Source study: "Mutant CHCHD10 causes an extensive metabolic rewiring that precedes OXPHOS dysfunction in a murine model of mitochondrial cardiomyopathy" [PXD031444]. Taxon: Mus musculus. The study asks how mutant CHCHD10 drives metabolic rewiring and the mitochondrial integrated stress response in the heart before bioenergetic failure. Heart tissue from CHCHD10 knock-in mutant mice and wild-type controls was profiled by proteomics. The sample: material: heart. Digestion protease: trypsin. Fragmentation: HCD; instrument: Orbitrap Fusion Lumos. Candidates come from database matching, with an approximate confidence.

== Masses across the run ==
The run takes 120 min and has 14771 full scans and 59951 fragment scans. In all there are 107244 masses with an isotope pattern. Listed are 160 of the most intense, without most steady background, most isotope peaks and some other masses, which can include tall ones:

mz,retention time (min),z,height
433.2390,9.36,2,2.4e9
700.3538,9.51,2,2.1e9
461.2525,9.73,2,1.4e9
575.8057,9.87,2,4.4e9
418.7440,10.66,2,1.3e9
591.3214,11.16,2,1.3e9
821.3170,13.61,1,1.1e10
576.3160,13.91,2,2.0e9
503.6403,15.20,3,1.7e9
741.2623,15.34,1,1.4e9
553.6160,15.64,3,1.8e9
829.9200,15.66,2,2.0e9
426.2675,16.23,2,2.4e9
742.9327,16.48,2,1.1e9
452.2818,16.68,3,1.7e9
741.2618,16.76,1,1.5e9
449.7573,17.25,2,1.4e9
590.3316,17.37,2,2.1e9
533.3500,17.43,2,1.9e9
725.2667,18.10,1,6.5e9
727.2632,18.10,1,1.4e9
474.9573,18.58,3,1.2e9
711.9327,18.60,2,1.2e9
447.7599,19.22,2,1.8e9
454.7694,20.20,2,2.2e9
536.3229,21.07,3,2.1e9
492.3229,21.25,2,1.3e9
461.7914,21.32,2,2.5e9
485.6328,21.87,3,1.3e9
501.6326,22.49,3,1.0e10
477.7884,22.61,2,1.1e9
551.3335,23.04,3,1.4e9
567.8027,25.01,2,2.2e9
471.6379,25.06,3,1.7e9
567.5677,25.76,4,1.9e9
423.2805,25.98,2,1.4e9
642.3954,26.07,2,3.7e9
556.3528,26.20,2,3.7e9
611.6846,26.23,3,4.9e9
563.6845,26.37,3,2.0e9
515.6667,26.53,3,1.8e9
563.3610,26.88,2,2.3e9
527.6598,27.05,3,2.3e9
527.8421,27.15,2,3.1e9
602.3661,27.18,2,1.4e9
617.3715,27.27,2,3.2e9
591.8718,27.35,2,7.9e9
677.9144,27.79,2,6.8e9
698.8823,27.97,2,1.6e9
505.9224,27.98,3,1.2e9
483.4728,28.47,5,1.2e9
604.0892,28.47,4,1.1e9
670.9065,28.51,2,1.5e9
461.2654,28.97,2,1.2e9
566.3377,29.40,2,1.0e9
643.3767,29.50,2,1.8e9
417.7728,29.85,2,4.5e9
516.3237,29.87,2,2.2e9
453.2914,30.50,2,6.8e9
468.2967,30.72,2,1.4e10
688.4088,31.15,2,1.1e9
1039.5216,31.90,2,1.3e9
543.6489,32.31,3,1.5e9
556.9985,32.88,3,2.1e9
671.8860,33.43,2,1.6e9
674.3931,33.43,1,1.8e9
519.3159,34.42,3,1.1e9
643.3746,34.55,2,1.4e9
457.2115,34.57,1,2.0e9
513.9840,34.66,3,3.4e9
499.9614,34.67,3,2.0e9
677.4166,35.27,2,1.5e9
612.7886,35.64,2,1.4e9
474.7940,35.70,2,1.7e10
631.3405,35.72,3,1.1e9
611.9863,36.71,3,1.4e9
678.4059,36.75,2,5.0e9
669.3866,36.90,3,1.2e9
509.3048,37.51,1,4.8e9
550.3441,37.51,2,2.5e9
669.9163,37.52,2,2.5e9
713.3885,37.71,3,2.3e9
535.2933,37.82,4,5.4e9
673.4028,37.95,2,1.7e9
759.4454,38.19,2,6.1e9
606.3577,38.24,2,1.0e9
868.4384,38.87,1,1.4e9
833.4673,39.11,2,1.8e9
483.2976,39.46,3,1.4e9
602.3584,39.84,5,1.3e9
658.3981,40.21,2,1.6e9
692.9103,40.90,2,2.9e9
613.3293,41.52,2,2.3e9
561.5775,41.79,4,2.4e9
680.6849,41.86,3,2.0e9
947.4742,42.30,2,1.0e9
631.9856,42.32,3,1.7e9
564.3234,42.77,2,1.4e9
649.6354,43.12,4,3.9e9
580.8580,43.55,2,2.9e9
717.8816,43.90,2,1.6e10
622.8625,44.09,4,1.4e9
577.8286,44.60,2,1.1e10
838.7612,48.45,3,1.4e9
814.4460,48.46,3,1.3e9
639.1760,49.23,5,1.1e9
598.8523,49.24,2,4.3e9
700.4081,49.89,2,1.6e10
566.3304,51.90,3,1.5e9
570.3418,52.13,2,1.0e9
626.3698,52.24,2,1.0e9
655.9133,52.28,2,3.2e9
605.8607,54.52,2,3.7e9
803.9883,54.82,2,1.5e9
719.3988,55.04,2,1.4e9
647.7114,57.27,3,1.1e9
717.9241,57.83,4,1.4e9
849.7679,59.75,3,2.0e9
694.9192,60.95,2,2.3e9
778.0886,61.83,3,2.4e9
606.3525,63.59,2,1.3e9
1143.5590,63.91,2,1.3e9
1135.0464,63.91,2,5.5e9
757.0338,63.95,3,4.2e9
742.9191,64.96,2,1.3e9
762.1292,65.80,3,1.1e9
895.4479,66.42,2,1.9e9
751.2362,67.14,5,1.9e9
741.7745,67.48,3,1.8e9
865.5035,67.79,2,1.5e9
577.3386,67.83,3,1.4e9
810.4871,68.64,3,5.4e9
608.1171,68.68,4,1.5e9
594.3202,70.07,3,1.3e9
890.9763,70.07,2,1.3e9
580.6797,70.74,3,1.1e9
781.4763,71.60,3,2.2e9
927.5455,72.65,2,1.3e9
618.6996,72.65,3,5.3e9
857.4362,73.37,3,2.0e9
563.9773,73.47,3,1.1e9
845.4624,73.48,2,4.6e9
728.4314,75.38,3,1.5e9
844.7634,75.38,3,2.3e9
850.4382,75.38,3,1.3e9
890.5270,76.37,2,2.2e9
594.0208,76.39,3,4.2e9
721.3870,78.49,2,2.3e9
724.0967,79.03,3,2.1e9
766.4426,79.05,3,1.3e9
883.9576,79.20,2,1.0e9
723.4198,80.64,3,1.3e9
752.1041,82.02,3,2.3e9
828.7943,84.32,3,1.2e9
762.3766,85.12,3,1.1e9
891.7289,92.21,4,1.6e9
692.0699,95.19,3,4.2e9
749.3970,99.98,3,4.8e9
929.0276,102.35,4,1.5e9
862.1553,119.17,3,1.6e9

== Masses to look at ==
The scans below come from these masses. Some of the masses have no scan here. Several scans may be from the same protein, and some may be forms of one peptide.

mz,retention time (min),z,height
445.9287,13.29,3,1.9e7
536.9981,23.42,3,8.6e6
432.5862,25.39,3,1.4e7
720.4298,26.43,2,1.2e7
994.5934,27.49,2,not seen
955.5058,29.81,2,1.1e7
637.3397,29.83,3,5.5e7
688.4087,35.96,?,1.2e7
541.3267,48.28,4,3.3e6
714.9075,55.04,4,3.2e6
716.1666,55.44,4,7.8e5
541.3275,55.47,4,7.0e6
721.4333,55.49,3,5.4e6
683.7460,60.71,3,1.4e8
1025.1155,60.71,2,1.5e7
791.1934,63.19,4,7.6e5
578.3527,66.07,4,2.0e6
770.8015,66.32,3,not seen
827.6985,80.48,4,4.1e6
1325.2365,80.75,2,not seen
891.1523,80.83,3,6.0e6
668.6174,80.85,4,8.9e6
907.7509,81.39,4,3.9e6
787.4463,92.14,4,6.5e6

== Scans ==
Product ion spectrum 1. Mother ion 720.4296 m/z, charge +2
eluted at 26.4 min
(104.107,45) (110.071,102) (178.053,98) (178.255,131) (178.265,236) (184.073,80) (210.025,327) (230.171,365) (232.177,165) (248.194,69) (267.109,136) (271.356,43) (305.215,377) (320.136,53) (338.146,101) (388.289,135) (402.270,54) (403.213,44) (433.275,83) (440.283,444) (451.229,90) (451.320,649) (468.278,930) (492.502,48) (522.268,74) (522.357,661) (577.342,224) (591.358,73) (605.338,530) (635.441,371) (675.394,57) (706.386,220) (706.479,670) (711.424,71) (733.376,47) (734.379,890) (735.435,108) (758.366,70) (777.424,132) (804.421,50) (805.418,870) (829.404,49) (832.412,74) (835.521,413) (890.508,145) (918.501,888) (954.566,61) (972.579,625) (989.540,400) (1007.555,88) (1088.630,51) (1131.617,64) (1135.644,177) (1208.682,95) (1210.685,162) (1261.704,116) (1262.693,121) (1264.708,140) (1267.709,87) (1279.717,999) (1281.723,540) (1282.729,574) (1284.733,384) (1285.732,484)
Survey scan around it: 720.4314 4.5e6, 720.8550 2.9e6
Interpreted peaks: 468.278 (b(1)) | 734.379 (b(3)) | 918.501 (b(5)) | 805.418 (b(4)) | 706.479 (y(4)) | 522.357 (y(2)) | 451.320 (y(1)) | 972.579 (y(6)) | 605.338 (b(2)) | 440.283 (a(1)) | 835.521 (y(5)) | 989.540 (b(6)) | 305.215 (tag ion) | 635.441 (y(3)) | 577.342 (a(2)) | 706.386 (a(3)) | 890.508 (a(5)) | 267.109 (int HE) | 777.424 (a(4)) | 110.071 (H immonium) | 338.146 (int HEA) | 451.229 (int HEAL) | 711.424 (prec-H2O^2) | 954.566 (y(6)-H2O) | 320.136 (int HEA-H2O) | 403.213 (b(4)^2)
Sequence: (+304.21)-YHEALAK(+304.21)
Conf.: confident, 99%
Protein: Superoxide dismutase [Mn], mitochondrial (Sod2, P09671)

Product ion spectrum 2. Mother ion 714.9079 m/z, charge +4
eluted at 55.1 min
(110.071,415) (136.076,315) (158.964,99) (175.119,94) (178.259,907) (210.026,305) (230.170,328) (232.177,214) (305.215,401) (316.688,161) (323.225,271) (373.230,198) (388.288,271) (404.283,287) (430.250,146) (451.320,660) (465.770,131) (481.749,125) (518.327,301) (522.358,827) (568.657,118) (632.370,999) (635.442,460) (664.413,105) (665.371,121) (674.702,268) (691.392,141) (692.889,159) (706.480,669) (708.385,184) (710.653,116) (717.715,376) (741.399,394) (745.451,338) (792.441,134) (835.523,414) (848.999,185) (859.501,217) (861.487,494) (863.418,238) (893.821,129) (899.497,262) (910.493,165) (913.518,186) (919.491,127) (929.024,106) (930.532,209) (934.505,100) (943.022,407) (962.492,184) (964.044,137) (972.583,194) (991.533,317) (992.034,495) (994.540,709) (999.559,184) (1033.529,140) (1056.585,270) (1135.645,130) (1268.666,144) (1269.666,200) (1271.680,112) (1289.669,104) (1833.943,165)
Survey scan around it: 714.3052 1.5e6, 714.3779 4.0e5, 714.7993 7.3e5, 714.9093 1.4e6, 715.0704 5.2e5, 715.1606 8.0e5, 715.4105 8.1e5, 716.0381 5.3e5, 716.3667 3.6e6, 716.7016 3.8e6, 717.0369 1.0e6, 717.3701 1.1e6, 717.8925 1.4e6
Against scan 1, the neutral mass is about 1416.76 Da heavier. Shared peaks include scan 1's y(1), y(2), y(3), y(4), y(5) and y(6).
Interpreted peaks: 632.370 (b(3)) | 522.358 (y(2)) | 706.480 (y(4)) | 451.320 (y(1)) | 861.487 (b(10)^2) | 635.442 (y(3)) | 110.071 (H immonium) | 835.523 (y(5)) | 943.022 (b(11)^2) | 305.215 (tag ion) | 741.399 (b(14)^3) | 717.715 (b(13)^3) | 745.451 (b(4)) | 136.076 (Y immonium) | 518.327 (b(2)) | 404.283 (b(1)) | 1056.585 (y(13)^2) | 674.702 (b(12)^3) | 859.501 (b(5)) | 930.532 (b(6)) | 972.583 (y(6)) | 913.518 (y(10)^2) | 848.999 (y(9)^2) | 999.559 (y(12)^2) | 691.392 (int EEK(+304.21)) | 964.044 (y(11)^2) | 792.441 (int TEEK(+304.21)) | 1135.645 (y(7)) | 710.653 (prec-NH3^4) | 1289.669 (b(9)) | 934.505 (b(11)-NH3^2)
Sequence: (+304.21)-VNNLNATEEK(+304.21)YHEALAK(+304.21)
Conf.: confident, 99%
Protein: Superoxide dismutase [Mn], mitochondrial (Sod2, P09671)

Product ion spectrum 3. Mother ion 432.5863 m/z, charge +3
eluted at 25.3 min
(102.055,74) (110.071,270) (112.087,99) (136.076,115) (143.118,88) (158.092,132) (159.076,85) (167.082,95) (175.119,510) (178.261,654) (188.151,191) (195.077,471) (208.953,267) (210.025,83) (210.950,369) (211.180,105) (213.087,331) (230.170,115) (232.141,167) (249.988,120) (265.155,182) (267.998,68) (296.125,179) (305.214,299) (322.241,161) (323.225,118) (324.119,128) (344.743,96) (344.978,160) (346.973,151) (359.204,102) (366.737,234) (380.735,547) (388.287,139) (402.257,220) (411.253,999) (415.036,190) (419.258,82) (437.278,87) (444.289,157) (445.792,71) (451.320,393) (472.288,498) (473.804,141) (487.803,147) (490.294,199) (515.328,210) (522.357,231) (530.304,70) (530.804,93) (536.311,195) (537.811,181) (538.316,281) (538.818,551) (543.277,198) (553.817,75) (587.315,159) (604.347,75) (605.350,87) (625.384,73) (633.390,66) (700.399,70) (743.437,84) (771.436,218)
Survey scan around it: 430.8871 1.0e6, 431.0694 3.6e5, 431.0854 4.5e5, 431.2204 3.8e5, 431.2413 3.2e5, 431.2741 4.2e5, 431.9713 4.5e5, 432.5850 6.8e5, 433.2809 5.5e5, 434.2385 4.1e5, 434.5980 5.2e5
Interpreted peaks: 411.253 (prec-CH4SO^3) | 380.735 (b(4)^2) | 175.119 (y(1)) | 472.288 (y(4)-CH4SO) | 305.214 (tag ion) | 771.436 (y(7)-CH4SO) | 515.328 (b(2)-NH3) | 587.315 (y(5)-CH4SO) | 487.803 (b(6)^2) | 158.092 (y(1)-NH3) | 323.225 (b(3)^2) | 359.204 (y(3)-CH4SO) | 112.087 (R-NH3 immonium) | 437.278 (b(5)^2) | 743.437 (b(4)-NH3) | 700.399 (y(6)-CH4SO)
Sequence: (+304.21)-RALDLTM(+15.99)R
Conf.: probable, 90%
Protein: Cytochrome b-c1 complex subunit 7 (Uqcrb, Q9D855)

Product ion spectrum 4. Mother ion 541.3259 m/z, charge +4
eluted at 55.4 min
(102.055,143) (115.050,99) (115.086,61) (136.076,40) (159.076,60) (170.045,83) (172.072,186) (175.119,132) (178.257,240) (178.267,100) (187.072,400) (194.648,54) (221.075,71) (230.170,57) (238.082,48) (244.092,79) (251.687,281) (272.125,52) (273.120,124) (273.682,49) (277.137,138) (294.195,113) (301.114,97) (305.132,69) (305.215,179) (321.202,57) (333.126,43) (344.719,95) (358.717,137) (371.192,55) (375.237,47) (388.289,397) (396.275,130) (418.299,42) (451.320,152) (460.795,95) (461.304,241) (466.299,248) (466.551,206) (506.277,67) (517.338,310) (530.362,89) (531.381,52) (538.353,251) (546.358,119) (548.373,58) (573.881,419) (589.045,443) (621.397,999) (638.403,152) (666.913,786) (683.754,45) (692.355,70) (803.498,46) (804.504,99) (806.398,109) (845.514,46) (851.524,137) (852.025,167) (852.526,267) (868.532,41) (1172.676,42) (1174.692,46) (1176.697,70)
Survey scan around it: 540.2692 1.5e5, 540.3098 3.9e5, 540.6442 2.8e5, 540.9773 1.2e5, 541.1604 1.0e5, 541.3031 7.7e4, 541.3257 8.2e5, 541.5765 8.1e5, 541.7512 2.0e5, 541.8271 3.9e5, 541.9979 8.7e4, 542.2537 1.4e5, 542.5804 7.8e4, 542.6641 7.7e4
Interpreted peaks: 621.397 (y(11)^3) | 666.913 (y(9)^2) | 589.045 (y(10)^3) | 573.881 (y(7)^2) | 517.338 (y(6)^2) | 172.072 (b(3)) | 305.215 (tag ion) | 638.403 (y(8)^2) | 102.055 (E immonium) | 175.119 (y(1)) | 396.275 (y(4)^2) | 273.120 (a(4)) | 115.050 (b(2)) | 301.114 (b(4)) | 460.795 (y(5)^2) | 244.092 (int GGE)
Sequence: GGGEPK(+304.21)GELLEAIK(+304.21)R
Conf.: confident, 99%
Protein: Superoxide dismutase [Mn], mitochondrial (Sod2, P09671)

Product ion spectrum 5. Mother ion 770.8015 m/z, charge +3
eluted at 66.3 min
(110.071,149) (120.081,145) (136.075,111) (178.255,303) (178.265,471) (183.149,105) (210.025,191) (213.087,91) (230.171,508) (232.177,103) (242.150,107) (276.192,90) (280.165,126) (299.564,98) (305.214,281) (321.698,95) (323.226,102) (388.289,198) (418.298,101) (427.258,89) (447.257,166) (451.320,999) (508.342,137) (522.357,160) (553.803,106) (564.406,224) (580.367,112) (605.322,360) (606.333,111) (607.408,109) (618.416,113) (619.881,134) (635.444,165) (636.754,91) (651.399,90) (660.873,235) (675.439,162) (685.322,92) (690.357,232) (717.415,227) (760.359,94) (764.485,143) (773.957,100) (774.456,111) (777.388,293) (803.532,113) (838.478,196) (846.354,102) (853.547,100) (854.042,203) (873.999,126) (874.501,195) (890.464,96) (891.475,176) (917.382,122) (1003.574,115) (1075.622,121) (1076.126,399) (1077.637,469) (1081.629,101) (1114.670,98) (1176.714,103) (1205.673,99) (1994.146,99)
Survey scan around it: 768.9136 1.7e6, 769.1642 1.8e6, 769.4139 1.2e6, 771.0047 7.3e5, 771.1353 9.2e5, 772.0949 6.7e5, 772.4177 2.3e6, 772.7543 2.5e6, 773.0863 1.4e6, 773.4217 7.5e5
Interpreted peaks: 451.320 (y(1)) | 605.322 (b(4)) | 305.214 (tag ion) | 660.873 (b(8)^2) | 717.415 (b(9)^2) | 564.406 (y(2)) | 854.042 (y(10)^2+i) | 838.478 (b(11)^2) | 874.501 (b(12)^2+i) | 635.444 (y(3)) | 764.485 (y(4)) | 873.999 (b(12)^2) | 618.416 (y(3)-NH3) | 774.456 (b(10)^2+i) | 1176.714 (y(8)) | 773.957 (b(10)^2) | 853.547 (y(10)^2) | 427.258 (int LLEA)
Sequence: (+304.21)-GGGEPK(+304.21)GELLEAIK(+304.21)
Conf.: confident, 99%
Protein: Superoxide dismutase [Mn], mitochondrial (Sod2, P09671)

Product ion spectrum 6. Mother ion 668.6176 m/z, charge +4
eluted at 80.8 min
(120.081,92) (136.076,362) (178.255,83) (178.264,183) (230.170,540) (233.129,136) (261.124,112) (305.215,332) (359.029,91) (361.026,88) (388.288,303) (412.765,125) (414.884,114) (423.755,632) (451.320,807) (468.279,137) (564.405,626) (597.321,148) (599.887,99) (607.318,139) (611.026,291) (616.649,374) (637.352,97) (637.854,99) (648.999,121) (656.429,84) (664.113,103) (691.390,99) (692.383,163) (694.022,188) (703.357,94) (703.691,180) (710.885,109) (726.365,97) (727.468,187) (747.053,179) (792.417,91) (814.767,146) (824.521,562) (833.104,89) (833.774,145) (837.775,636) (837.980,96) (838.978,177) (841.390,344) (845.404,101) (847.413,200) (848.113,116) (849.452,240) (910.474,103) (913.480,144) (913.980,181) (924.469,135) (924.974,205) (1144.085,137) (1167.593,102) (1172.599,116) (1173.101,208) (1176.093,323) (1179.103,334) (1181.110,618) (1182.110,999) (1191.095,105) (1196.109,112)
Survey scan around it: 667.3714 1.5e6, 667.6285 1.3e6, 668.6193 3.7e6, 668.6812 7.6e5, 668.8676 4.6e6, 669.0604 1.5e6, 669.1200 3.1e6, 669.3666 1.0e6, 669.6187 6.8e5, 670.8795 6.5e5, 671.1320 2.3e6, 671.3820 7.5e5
Interpreted peaks: 451.320 (y(1)) | 564.405 (y(2)) | 824.521 (y(4)) | 136.076 (Y immonium) | 841.390 (b(4)) | 305.215 (tag ion) | 611.026 (y(9)^3) | 924.974 (b(9)^2+i) | 727.468 (y(3)) | 692.383 (y(11)^3) | 597.321 (b(2)) | 468.279 (b(1)) | 924.469 (b(9)^2) | 412.765 (y(4)^2) | 710.885 (b(6)^2) | 664.113 (prec-H2O^4) | 637.854 (b(5)^2+i) | 726.365 (b(3)) | 637.352 (b(5)^2) | 120.081 (F immonium) | 792.417 (b(7)^2)
Sequence: (+304.21)-YEEDK(+304.21)FYLEPYLK(+304.21) plus a sodium ion in place of a proton (+21.982 Da), site not determined
Conf.: probable, 90%
Protein: Cytochrome b-c1 complex subunit 7 (Uqcrb, Q9D855)

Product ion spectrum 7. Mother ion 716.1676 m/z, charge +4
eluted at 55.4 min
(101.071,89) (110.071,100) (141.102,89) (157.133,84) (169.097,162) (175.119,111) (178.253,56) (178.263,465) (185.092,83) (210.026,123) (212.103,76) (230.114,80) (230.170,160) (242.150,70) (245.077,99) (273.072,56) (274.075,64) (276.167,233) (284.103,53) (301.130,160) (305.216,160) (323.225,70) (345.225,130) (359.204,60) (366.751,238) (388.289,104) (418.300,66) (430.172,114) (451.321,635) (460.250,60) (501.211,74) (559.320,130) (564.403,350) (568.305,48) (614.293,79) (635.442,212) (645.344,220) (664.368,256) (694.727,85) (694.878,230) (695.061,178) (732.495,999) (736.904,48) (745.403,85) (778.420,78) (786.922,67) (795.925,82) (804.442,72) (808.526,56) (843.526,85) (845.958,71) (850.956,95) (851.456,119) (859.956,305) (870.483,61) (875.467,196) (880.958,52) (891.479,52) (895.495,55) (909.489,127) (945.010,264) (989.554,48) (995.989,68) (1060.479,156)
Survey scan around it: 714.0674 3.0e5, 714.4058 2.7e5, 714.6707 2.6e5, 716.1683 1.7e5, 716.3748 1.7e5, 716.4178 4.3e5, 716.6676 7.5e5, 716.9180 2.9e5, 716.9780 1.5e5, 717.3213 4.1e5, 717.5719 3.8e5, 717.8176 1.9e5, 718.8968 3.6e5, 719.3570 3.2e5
Interpreted peaks: 732.495 (y(4)) | 451.321 (y(1)) | 564.403 (y(2)) | 859.956 (b(13)^2) | 945.010 (b(15)^2) | 366.751 (y(4)^2) | 694.878 (b(10)^2) | 645.344 (b(9)^2) | 635.442 (y(3)) | 169.097 (int PA) | 305.216 (tag ion) | 301.130 (b(2)) | 559.320 (b(7)^2) | 909.489 (b(14)^2) | 851.456 (b(13)-H2O^2+i) | 430.172 (b(3)) | 110.071 (H immonium) | 850.956 (b(13)-H2O^2) | 101.071 (Q immonium) | 141.102 (int PA-CO) | 843.526 (y(5)-NH3) | 745.403 (b(11)^2) | 795.925 (b(12)^2) | 230.114 (int TQ) | 614.293 (b(5)) | 212.103 (int TQ-H2O) | 501.211 (b(4)) | 804.442 (b(20)^3) | 242.150 (int LQ) | 786.922 (b(12)-H2O^2)
Sequence: YHEALAK(+304.21)GDVTTQVALQPALK(+304.21)
Conf.: confident, 99%
Protein: Superoxide dismutase [Mn], mitochondrial (Sod2, P09671)

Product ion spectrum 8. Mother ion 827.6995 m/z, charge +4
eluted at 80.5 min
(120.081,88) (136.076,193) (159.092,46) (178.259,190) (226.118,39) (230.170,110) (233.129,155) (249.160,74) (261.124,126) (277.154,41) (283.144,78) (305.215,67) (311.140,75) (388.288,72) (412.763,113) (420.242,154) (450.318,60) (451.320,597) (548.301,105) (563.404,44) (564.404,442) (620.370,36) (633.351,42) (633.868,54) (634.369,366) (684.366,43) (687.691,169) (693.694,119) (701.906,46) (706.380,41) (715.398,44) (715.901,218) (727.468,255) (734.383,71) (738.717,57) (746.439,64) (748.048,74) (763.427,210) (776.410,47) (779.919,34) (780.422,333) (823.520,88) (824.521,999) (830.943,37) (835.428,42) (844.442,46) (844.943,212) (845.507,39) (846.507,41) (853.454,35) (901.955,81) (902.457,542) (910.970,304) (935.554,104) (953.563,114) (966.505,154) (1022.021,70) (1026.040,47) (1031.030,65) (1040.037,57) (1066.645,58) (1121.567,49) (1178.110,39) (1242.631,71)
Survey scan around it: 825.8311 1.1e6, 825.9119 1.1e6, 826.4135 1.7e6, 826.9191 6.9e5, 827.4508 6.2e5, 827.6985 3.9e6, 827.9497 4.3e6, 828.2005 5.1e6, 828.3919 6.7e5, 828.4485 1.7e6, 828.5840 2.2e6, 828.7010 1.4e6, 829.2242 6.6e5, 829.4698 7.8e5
Relative to scan 6, the neutral mass is about 636.33 Da heavier. Recurring here: scan 6's y(1), y(2), y(3), y(4) and y(4)^2. Moved by the same mass, divided by the ion's charge: scan 6's b(9)^2 to 1242.631 (b(14)^2 here).
Interpreted peaks: 824.521 (y(4)) | 451.320 (y(1)) | 564.404 (y(2)) | 727.468 (y(3)) | 136.076 (Y immonium) | 233.129 (int PY-CO) | 966.505 (b(10)^2) | 261.124 (int PY) | 693.694 (b(11)^3) | 953.563 (y(5)) | 412.763 (y(4)^2) | 935.554 (y(5)-H2O) | 120.081 (F immonium) | 283.144 (int FY-CO) | 311.140 (int FY) | 748.048 (b(12)^3) | 249.160 (int YL-CO) | 1242.631 (b(14)^2) | 305.215 (tag ion) | 1031.030 (b(11)-H2O^2) | 1066.645 (y(6)) | 1040.037 (b(11)^2) | 1121.567 (b(12)^2) | 159.092 (W immonium) | 277.154 (int YL) | 1178.110 (b(13)^2)
Sequence: DQWTK(+304.21)YEEDK(+304.21)FYLEPYLK(+304.21)
Conf.: probable, 90%
Protein: Cytochrome b-c1 complex subunit 7 (Uqcrb, Q9D855)

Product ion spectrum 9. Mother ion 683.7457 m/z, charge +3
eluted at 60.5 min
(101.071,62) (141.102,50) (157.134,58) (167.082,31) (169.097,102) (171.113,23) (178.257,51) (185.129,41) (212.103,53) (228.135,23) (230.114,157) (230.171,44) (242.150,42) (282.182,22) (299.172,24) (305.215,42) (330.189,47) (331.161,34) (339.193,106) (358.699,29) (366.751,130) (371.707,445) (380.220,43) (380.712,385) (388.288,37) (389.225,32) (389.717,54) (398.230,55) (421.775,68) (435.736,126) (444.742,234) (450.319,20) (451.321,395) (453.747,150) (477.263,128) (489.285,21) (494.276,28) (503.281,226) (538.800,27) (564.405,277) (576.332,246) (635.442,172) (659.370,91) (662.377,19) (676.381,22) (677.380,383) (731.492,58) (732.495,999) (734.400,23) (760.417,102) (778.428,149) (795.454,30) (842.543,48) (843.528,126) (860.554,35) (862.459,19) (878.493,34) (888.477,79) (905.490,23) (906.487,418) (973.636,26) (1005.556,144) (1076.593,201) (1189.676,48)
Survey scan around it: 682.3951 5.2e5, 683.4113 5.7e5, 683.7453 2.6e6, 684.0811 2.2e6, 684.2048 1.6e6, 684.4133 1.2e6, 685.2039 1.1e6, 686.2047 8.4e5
Against scan 7, the neutral mass is about 812.43 Da lighter. The peaks in common include scan 7's y(1), y(2), y(3), y(4) and y(4)^2.
Interpreted peaks: 732.495 (y(4)) | 906.487 (b(6)) | 451.321 (y(1)) | 677.380 (b(4)) | 564.405 (y(2)) | 576.332 (b(3)) | 1076.593 (b(8)) | 635.442 (y(3)) | 230.114 (int TQ) | 778.428 (b(5)) | 1005.556 (b(7)) | 366.751 (y(4)^2) | 477.263 (b(2)) | 843.528 (y(5)-NH3) | 760.417 (b(5)-H2O) | 169.097 (int PA) | 659.370 (b(4)-H2O) | 888.477 (b(6)-H2O) | 101.071 (Q immonium) | 157.134 (int AL-CO) | 212.103 (int TQ-H2O) | 141.102 (int PA-CO) | 1189.676 (b(9)) | 242.150 (int LQ) | 305.215 (tag ion) | 185.129 (int AL) | 860.554 (y(5)) | 331.161 (int TTQ) | 878.493 (a(6)) | 973.636 (y(6)) | 299.172 (int QVA) | 228.135 (int QV) | 171.113 (int VA) | 282.182 (int PAL)
Sequence: (+304.21)-GDVTTQVALQPALK(+304.21)
Conf.: confident, 99%
Protein: Superoxide dismutase [Mn], mitochondrial (Sod2, P09671)

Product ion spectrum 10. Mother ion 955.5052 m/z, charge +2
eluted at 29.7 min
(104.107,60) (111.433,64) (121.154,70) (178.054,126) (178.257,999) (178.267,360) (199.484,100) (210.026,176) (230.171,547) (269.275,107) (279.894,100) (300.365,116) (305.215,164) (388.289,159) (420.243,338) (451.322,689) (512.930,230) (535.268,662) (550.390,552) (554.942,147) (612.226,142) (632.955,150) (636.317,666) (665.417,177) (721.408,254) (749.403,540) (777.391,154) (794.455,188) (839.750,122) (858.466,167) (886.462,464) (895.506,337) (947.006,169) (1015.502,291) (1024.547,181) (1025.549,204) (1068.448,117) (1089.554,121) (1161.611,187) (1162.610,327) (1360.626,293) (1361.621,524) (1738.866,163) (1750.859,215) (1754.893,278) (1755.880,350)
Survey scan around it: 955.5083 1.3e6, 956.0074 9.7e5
Interpreted peaks: 451.322 (y(1)) | 636.317 (b(3)) | 535.268 (b(2)) | 550.390 (y(2)) | 749.403 (b(4)) | 886.462 (b(5)) | 420.243 (b(1)) | 895.506 (y(5)) | 1360.626 (b(9)) | 1015.502 (b(6)) | 721.408 (a(4)) | 1025.549 (y(6)+i) | 794.455 (y(4)) | 1161.611 (y(7)) | 1024.547 (y(6)) | 665.417 (y(3)) | 858.466 (a(5)) | 305.215 (tag ion)
Sequence: (+304.21)-DDTLHETEDVK(+304.21)
Conf.: confident, 99%
Protein: Cytochrome b-c1 complex subunit 7 (Uqcrb, Q9D855)

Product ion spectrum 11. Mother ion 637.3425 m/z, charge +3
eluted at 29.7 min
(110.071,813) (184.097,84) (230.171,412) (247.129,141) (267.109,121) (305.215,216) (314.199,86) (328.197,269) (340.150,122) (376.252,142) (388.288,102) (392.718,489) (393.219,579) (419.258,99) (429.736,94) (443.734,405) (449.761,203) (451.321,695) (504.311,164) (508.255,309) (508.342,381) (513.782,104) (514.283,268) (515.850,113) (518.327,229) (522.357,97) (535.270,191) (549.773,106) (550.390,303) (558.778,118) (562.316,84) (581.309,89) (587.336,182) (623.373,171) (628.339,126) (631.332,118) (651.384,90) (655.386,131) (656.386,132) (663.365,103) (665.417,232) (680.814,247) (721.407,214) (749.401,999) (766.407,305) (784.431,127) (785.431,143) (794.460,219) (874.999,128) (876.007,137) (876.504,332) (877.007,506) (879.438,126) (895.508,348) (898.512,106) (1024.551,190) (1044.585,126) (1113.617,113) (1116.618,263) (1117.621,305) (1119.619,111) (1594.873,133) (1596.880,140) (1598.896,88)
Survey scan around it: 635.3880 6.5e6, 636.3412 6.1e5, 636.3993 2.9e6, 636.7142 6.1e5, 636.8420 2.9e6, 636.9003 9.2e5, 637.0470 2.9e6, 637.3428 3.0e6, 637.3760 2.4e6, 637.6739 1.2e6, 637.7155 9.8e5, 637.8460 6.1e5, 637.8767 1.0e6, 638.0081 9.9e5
Same neutral mass as scan 10, at another charge and at about the same time. The peaks in common include that scan's b(2), b(4), y(1), y(2), y(3), y(4), y(5) and y(6).
Interpreted peaks: 749.401 (b(4)) | 110.071 (H immonium) | 451.321 (y(1)) | 443.734 (b(5)^2) | 895.508 (y(5)) | 508.255 (b(6)^2) | 550.390 (y(2)) | 680.814 (b(9)^2) | 665.417 (y(3)) | 794.460 (y(4)) | 305.215 (tag ion) | 721.407 (a(4)) | 535.270 (b(2)) | 1024.551 (y(6)) | 631.332 (prec-H2O^3) | 558.778 (b(7)^2) | 549.773 (b(7)-H2O^2) | 581.309 (y(7)^2)
Sequence: (+304.21)-DDTLHETEDVK(+304.21)
Conf.: probable, 90%
Protein: Cytochrome b-c1 complex subunit 7 (Uqcrb, Q9D855)

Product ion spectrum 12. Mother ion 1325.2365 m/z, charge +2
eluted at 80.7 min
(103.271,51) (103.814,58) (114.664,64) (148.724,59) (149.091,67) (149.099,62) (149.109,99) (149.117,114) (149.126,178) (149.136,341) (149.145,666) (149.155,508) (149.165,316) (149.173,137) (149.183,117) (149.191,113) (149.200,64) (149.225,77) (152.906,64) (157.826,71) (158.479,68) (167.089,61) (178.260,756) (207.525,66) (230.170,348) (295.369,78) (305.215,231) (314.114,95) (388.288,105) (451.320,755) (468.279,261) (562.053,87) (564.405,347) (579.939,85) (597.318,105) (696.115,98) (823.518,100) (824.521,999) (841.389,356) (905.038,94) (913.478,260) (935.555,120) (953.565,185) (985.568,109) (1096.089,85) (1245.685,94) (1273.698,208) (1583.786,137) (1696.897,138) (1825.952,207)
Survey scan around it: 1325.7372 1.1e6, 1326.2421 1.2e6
Relative to scan 6, the neutral mass is about 21.98 Da lighter. Shared peaks include that scan's b(1), b(2), b(4), y(1), y(2) and y(4). Shifted by that mass, divided by the ion's charge: scan 6's b(9)^2 to 913.478.
Interpreted peaks: 824.521 (y(4)) | 451.320 (y(1)) | 841.389 (b(4)) | 564.405 (y(2)) | 468.279 (b(1)) | 913.478 (b(9)^2) | 305.215 (tag ion) | 1273.698 (b(5)) | 1825.952 (b(9)) | 953.565 (y(5)) | 1696.897 (b(8)) | 935.555 (y(5)-H2O) | 597.318 (b(2)) | 905.038 (y(9)^2)
Sequence: (+304.21)-YEEDK(+304.21)FYLEPYLK(+304.21)
Conf.: confident, 99%
Protein: Cytochrome b-c1 complex subunit 7 (Uqcrb, Q9D855)

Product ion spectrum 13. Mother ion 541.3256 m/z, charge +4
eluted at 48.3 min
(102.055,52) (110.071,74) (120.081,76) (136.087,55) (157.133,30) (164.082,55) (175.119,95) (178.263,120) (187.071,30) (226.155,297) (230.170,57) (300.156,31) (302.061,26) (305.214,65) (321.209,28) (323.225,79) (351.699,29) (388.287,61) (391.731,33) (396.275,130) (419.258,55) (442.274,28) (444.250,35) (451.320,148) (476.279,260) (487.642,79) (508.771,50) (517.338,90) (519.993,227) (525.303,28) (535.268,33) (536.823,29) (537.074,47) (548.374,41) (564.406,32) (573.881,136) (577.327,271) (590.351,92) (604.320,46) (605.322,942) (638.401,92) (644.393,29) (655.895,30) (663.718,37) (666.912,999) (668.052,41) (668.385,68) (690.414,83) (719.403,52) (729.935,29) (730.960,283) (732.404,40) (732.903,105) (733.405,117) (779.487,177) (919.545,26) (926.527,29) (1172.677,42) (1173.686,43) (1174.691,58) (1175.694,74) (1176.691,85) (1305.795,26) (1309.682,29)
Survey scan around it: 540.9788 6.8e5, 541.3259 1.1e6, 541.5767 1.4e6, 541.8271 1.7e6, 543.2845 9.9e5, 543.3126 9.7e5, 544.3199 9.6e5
The same precursor as scan 4, but 7 min earlier. Recurring here: that scan's y(1), y(4)^2, y(6)^2, y(7)^2, y(8)^2 and y(9)^2.
Interpreted peaks: 666.912 (y(9)^2) | 573.881 (y(7)^2) | 396.275 (y(4)^2) | 175.119 (y(1)) | 638.401 (y(8)^2) | 517.338 (y(6)^2) | 305.214 (tag ion) | 102.055 (E immonium) | 508.771 (b(8)^2) | 537.074 (prec-NH3^4) | 444.250 (b(7)^2) | 300.156 (int GEL) | 536.823 (prec-H2O^4)
Sequence: GGGEPK(+304.21)GELLEAIK(+304.21)R
Conf.: probable, 90%
Protein: Superoxide dismutase [Mn], mitochondrial (Sod2, P09671)

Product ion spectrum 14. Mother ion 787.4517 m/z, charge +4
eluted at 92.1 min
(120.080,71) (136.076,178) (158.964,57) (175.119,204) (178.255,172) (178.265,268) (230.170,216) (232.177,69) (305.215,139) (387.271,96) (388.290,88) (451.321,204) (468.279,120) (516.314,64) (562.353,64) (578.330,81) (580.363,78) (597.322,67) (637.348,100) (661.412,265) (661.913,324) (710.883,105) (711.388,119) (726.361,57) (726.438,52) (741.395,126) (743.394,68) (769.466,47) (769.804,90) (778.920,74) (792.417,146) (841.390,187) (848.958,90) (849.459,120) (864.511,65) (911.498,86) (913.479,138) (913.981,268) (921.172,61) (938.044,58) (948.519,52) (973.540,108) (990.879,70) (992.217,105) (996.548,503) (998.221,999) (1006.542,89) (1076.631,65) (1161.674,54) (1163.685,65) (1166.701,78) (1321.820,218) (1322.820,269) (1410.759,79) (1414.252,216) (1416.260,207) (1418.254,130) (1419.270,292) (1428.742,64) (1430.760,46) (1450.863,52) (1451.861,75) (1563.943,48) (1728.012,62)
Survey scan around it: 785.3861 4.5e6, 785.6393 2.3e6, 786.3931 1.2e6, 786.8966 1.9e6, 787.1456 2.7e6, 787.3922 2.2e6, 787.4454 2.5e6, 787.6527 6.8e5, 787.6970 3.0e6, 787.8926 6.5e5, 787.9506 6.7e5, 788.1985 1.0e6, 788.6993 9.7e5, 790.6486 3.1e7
Compared with scan 12, the neutral mass is about 497.32 Da heavier. The peaks in common include scan 12's b(1), b(2), b(4) and b(9)^2. Moved by the same mass: that scan's y(4) to 1321.820 (y(8) here), y(5) to 1450.863 (y(9) here).
Interpreted peaks: 661.913 (y(8)^2+i) | 1322.820 (y(8)+i) | 913.981 (b(9)^2+i) | 661.412 (y(8)^2) | 1321.820 (y(8)) | 175.119 (y(1)) | 841.390 (b(4)) | 136.076 (Y immonium) | 792.417 (b(7)^2) | 305.215 (tag ion) | 913.479 (b(9)^2) | 468.279 (b(1)) | 849.459 (b(8)^2+i) | 711.388 (b(6)^2+i) | 710.883 (b(6)^2) | 637.348 (b(5)^2) | 387.271 (y(3)) | 848.958 (b(8)^2) | 769.804 (y(13)^3+i) | 1451.861 (y(9)+i) | 120.080 (F immonium) | 597.322 (b(2)) | 516.314 (y(4)) | 726.361 (b(3)) | 1450.863 (y(9)) | 1563.943 (y(10)) | 769.466 (y(13)^3)
Sequence: (+304.21)-YEEDK(+304.21)FYLEPYLK(+304.21)EVIR
Conf.: probable, 90%
Protein: Cytochrome b-c1 complex subunit 7 (Uqcrb, Q9D855)

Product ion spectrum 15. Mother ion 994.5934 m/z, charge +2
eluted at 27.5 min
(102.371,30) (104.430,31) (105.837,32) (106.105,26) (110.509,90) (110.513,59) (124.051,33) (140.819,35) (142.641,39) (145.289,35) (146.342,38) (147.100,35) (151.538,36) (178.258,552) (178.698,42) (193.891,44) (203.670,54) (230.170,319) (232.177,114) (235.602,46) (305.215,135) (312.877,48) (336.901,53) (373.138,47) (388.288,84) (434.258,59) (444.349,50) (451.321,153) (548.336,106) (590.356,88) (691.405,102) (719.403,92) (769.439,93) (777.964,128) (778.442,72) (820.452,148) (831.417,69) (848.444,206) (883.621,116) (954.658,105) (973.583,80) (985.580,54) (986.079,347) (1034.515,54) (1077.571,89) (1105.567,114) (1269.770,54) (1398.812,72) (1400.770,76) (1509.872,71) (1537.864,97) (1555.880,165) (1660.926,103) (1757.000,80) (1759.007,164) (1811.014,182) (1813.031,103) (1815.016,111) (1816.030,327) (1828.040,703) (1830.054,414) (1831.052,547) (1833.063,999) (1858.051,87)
Interpreted peaks: 986.079 (prec-NH3^2) | 848.444 (b(4)) | 451.321 (y(1)) | 820.452 (a(4)) | 305.215 (tag ion) | 777.964 (y(7)^2) | 883.621 (y(2)) | 1105.567 (b(6)) | 954.658 (y(3)) | 691.405 (a(3)) | 1537.864 (b(7)) | 769.439 (b(7)^2) | 719.403 (b(3)) | 1077.571 (a(6)) | 590.356 (b(2)) | 1398.812 (y(6)) | 1509.872 (a(7)) | 831.417 (b(4)-NH3) | 434.258 (b(1)) | 1034.515 (b(5)) | 985.580 (prec-H2O^2) | 1269.770 (y(5))
Sequence: (+304.21)-EREEWAK(+304.21)K(+304.21)
Conf.: confident, 99%
Protein: Cytochrome b-c1 complex subunit 7 (Uqcrb, Q9D855)

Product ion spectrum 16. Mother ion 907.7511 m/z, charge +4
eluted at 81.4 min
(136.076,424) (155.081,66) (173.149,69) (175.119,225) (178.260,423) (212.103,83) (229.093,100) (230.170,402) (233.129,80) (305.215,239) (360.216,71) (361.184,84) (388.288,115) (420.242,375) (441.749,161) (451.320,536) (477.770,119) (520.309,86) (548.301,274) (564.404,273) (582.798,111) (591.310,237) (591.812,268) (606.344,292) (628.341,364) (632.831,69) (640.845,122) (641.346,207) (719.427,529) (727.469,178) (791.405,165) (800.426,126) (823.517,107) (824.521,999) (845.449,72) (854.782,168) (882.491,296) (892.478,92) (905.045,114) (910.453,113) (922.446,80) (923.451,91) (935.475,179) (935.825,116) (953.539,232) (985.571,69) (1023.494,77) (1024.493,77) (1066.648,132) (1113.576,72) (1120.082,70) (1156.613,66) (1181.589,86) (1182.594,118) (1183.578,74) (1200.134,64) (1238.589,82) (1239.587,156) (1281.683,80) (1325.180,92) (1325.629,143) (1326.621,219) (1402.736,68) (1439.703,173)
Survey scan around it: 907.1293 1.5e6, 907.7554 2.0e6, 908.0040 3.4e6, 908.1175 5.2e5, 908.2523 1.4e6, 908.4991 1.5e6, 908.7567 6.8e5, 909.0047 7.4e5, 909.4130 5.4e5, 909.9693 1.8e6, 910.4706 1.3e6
Against scan 8, this peptide measures about 320.21 Da heavier. Shared peaks include scan 8's y(1), y(2), y(3), y(4) and y(6). Shifted by that mass, divided by the ion's charge: scan 8's b(11)^2 to 1200.134, b(11)^3 to 800.426, b(12)^2 to 1281.683, b(12)^3 to 854.782, b(14)^2 to 1402.736.
Interpreted peaks: 824.521 (y(4)) | 451.320 (y(1)) | 136.076 (Y immonium) | 420.242 (b(1)) | 548.301 (b(2)) | 564.404 (y(2)) | 305.215 (tag ion) | 727.469 (y(3)) | 854.782 (b(12)^3) | 1066.648 (y(6)) | 800.426 (b(11)^3) | 905.045 (y(9)^2) | 910.453 (b(9)^2) | 892.478 (b(13)^3) | 520.309 (a(2)) | 1281.683 (b(12)^2) | 1402.736 (b(14)^2) | 1200.134 (b(11)^2)
Sequence: (+304.21)-DQW(+15.99)TK(+304.21)YEEDK(+304.21)FYLEPYLK(+304.21)
Conf.: likely, 70%
Alternative assignments: something else [unlikely, 30%]
Protein: Cytochrome b-c1 complex subunit 7 (Uqcrb, Q9D855), if the peptide is right

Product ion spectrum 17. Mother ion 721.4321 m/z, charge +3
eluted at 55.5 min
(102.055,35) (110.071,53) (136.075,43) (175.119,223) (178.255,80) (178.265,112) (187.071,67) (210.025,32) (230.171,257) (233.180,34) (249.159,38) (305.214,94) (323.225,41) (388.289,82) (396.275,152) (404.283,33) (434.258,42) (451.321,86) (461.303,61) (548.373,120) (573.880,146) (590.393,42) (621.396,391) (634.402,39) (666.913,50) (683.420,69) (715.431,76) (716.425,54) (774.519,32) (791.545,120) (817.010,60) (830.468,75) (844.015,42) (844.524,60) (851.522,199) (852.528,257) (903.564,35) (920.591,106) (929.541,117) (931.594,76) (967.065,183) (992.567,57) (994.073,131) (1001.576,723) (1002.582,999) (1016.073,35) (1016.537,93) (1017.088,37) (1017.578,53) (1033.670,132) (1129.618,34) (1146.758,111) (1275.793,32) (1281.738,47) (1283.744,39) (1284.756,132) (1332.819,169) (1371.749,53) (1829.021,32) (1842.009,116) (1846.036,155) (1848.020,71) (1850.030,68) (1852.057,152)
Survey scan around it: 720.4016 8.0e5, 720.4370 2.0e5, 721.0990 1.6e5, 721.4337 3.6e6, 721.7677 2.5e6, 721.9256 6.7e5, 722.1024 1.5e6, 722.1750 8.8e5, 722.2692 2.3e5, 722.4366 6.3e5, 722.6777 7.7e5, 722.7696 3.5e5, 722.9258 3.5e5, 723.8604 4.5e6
Same neutral mass as scan 4, in a different charge state and at about the same time. The peaks in common include that scan's y(1), y(4)^2, y(7)^2 and y(9)^2.
Interpreted peaks: 175.119 (y(1)) | 1332.819 (y(9)) | 396.275 (y(4)^2) | 573.880 (y(7)^2) | 1033.670 (y(6)) | 791.545 (y(4)) | 1146.758 (y(7)) | 920.591 (y(5)) | 305.214 (tag ion) | 1016.537 (b(8)) | 931.594 (y(11)^2) | 715.431 (prec-H2O^3) | 830.468 (b(6)) | 683.420 (y(13)^3) | 716.425 (int GEPK(+304.21)) | 1371.749 (b(11)) | 666.913 (y(9)^2) | 590.393 (y(2)-NH3) | 102.055 (E immonium) | 903.564 (y(5)-NH3) | 1129.618 (b(9)) | 1275.793 (y(8)) | 774.519 (y(4)-NH3)
Sequence: GGGEPK(+304.21)GELLEAIK(+304.21)R
Conf.: confident, 99%
Protein: Superoxide dismutase [Mn], mitochondrial (Sod2, P09671)

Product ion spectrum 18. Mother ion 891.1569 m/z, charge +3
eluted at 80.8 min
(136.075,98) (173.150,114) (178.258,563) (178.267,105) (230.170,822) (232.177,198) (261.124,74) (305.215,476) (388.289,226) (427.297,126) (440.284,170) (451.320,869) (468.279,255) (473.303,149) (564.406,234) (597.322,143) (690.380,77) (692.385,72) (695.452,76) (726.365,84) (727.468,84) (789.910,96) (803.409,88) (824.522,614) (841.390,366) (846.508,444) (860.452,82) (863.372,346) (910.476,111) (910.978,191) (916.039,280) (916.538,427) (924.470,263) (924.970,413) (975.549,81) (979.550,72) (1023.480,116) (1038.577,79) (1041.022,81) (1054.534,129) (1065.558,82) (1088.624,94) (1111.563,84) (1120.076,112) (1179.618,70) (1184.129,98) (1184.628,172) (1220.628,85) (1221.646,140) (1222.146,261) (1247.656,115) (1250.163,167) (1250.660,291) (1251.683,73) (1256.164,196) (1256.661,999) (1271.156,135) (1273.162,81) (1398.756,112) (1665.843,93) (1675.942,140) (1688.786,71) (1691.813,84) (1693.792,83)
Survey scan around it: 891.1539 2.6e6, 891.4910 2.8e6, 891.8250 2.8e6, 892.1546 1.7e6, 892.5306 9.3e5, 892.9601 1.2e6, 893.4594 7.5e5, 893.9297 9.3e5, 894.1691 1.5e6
The same neutral mass as scan 6, in a different charge state and at about the same time. Recurring here: scan 6's b(3), b(4), b(9)^2, y(1), y(2), y(3), y(4) and y(11)^3.
Interpreted peaks: 1256.661 (b(5)-NH3) | 451.320 (y(1)) | 824.522 (y(4)) | 305.215 (tag ion) | 916.538 (y(9)^2+i) | 924.970 (b(9)^2+i) | 841.390 (b(4)) | 916.039 (y(9)^2) | 924.470 (b(9)^2) | 468.279 (b(1)) | 564.406 (y(2)) | 440.284 (a(1)) | 597.322 (b(2)) | 1054.534 (b(11)^2) | 1398.756 (y(8)) | 136.075 (Y immonium) | 1088.624 (y(6)) | 727.468 (y(3)) | 726.365 (b(3)) | 975.549 (y(5)) | 1251.683 (y(7)) | 692.385 (y(11)^3)
Sequence: (+304.21)-YEEDK(+304.21)FYLEPYLK(+304.21) with a sodium ion in place of a proton (+21.982 Da) (unlocalised)
Conf.: probable, 90%
Protein: Cytochrome b-c1 complex subunit 7 (Uqcrb, Q9D855)

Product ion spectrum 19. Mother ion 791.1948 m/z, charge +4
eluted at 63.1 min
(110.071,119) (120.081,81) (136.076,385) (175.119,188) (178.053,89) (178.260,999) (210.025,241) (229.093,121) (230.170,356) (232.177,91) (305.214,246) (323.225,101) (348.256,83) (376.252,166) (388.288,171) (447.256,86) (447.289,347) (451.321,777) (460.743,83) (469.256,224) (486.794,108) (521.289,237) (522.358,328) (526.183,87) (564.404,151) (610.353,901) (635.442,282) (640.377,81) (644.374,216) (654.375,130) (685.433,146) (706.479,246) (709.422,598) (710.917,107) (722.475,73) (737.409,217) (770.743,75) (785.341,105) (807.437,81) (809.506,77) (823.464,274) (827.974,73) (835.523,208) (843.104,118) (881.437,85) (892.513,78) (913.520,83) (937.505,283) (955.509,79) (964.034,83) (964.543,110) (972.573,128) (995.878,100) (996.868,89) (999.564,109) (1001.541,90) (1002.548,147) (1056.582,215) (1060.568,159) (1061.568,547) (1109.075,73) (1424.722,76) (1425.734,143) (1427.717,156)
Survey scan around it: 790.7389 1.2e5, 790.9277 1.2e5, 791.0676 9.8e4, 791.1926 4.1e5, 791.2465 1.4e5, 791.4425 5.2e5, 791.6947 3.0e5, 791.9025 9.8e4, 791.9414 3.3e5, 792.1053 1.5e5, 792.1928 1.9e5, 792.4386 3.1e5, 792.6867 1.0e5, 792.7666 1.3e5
Compared with scan 2, the neutral mass is about 305.15 Da heavier. Shared peaks include that scan's y(2), y(3), y(4), y(5), y(6), y(10)^2, y(12)^2 and y(13)^2. Moved by the same mass, divided by the ion's charge: scan 2's b(1) to 709.422 (b(4) here), b(2) to 823.464 (b(5) here), b(3) to 937.505 (b(6) here), b(14)^3 to 843.104 (b(17)^3 here).
Interpreted peaks: 610.353 (b(3)) | 451.321 (y(1)) | 709.422 (b(4)) | 136.076 (Y immonium) | 447.289 (b(2)) | 522.358 (y(2)) | 937.505 (b(6)) | 635.442 (y(3)) | 823.464 (b(5)) | 706.479 (y(4)) | 305.214 (tag ion) | 1056.582 (y(13)^2) | 835.523 (y(5)) | 376.252 (b(1)) | 972.573 (y(6)) | 229.093 (int NN) | 110.071 (H immonium) | 843.104 (b(17)^3) | 999.564 (y(12)^2) | 486.794 (y(6)^2) | 913.520 (y(10)^2) | 348.256 (a(1))
Sequence: (+304.21)-AAYVNNLNATEEK(+304.21)YHEALAK(+304.21)
Conf.: confident, 99%
Protein: Superoxide dismutase [Mn], mitochondrial (Sod2, P09671)

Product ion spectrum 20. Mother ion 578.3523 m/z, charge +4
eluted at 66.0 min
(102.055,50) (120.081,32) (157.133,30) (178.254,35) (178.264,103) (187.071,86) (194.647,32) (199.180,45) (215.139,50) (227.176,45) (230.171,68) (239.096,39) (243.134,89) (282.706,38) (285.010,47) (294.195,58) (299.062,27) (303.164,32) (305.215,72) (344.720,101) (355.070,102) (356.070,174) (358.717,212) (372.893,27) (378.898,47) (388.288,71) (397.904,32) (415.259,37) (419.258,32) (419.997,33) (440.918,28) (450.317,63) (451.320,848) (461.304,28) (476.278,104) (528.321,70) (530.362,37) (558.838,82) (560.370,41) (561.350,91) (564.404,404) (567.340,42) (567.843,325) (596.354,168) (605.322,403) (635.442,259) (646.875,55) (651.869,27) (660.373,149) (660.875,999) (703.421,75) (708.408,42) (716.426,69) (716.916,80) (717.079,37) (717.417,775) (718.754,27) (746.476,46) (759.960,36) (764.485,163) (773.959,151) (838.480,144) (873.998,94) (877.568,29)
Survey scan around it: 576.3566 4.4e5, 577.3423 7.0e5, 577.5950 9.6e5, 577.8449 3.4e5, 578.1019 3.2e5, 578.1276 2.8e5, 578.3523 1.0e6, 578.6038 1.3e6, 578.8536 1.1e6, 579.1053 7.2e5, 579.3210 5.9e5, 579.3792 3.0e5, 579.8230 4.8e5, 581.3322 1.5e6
Same neutral mass as scan 5, at another charge and at about the same time. Shared peaks include that scan's b(9)^2, b(10)^2, b(11)^2, b(12)^2, y(1), y(2), y(3) and y(4).
Interpreted peaks: 660.875 (b(8)^2) | 451.320 (y(1)) | 717.417 (b(9)^2) | 564.404 (y(2)) | 605.322 (b(4)) | 567.843 (b(6)^2) | 635.442 (y(3)) | 596.354 (b(7)^2) | 764.485 (y(4)) | 773.959 (b(10)^2) | 838.480 (b(11)^2) | 476.278 (b(3)) | 873.998 (b(12)^2) | 243.134 (int EL) | 187.071 (int GE) | 558.838 (b(6)-H2O^2) | 305.215 (tag ion) | 716.426 (int GEPK(+304.21)) | 215.139 (int EL-CO) | 102.055 (E immonium) | 746.476 (y(4)-H2O) | 199.180 (int LL-CO) | 227.176 (int LL) | 708.408 (b(9)-H2O^2) | 282.706 (y(2)^2) | 530.362 (int PK(+304.21)) | 419.258 (b(2)) | 877.568 (y(5)) | 651.869 (b(8)-H2O^2)
Sequence: (+304.21)-GGGEPK(+304.21)GELLEAIK(+304.21)
Conf.: confident, 99%
Protein: Superoxide dismutase [Mn], mitochondrial (Sod2, P09671)

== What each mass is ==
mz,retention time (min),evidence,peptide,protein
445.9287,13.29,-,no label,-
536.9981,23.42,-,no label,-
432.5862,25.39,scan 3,(+304.21)-RALDLTM(+15.99)R,Uqcrb
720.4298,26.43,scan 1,(+304.21)-YHEALAK(+304.21),Sod2
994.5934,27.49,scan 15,(+304.21)-EREEWAK(+304.21)K(+304.21),Uqcrb
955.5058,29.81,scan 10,(+304.21)-DDTLHETEDVK(+304.21),Uqcrb
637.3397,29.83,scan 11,(+304.21)-DDTLHETEDVK(+304.21),Uqcrb
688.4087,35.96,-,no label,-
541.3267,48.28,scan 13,GGGEPK(+304.21)GELLEAIK(+304.21)R,Sod2
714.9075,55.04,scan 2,(+304.21)-VNNLNATEEK(+304.21)YHEALAK(+304.21),Sod2
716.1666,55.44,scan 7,YHEALAK(+304.21)GDVTTQVALQPALK(+304.21),Sod2
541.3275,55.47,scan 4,GGGEPK(+304.21)GELLEAIK(+304.21)R,Sod2
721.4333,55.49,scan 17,GGGEPK(+304.21)GELLEAIK(+304.21)R,Sod2
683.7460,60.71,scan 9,(+304.21)-GDVTTQVALQPALK(+304.21),Sod2
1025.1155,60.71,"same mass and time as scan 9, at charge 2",(+304.21)-GDVTTQVALQPALK(+304.21),Sod2
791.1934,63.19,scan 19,(+304.21)-AAYVNNLNATEEK(+304.21)YHEALAK(+304.21),Sod2
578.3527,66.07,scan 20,(+304.21)-GGGEPK(+304.21)GELLEAIK(+304.21),Sod2
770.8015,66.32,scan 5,(+304.21)-GGGEPK(+304.21)GELLEAIK(+304.21),Sod2
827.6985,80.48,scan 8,DQWTK(+304.21)YEEDK(+304.21)FYLEPYLK(+304.21),Uqcrb
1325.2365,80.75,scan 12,(+304.21)-YEEDK(+304.21)FYLEPYLK(+304.21),Uqcrb
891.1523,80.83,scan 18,"(+304.21)-YEEDK(+304.21)FYLEPYLK(+304.21) plus a sodium ion in place of a proton (+21.982 Da), site not determined",Uqcrb
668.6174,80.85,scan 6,"(+304.21)-YEEDK(+304.21)FYLEPYLK(+304.21) plus a sodium ion in place of a proton (+21.982 Da), site not determined",Uqcrb
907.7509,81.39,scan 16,(+304.21)-DQW(+15.99)TK(+304.21)YEEDK(+304.21)FYLEPYLK(+304.21) (uncertain),"Uqcrb, if the peptide is right"
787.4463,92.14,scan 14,(+304.21)-YEEDK(+304.21)FYLEPYLK(+304.21)EVIR,Uqcrb

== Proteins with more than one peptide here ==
- Scans 1, 2, 4, 5, 7, 9, 13, 17, 19 and 20: 7 peptides of Superoxide dismutase [Mn], mitochondrial (Sod2, P09671). These scans cover residues 56-89 and 109-123 of its 222 residues.
- Scans 3, 6, 8, 10, 11, 12, 14, 15 and 18: 6 peptides of Cytochrome b-c1 complex subunit 7 (Uqcrb, Q9D855). These scans cover residues 35-45, 65-72, 79-100 and 104-111 of its 111 residues. Scan 16 may belong here too.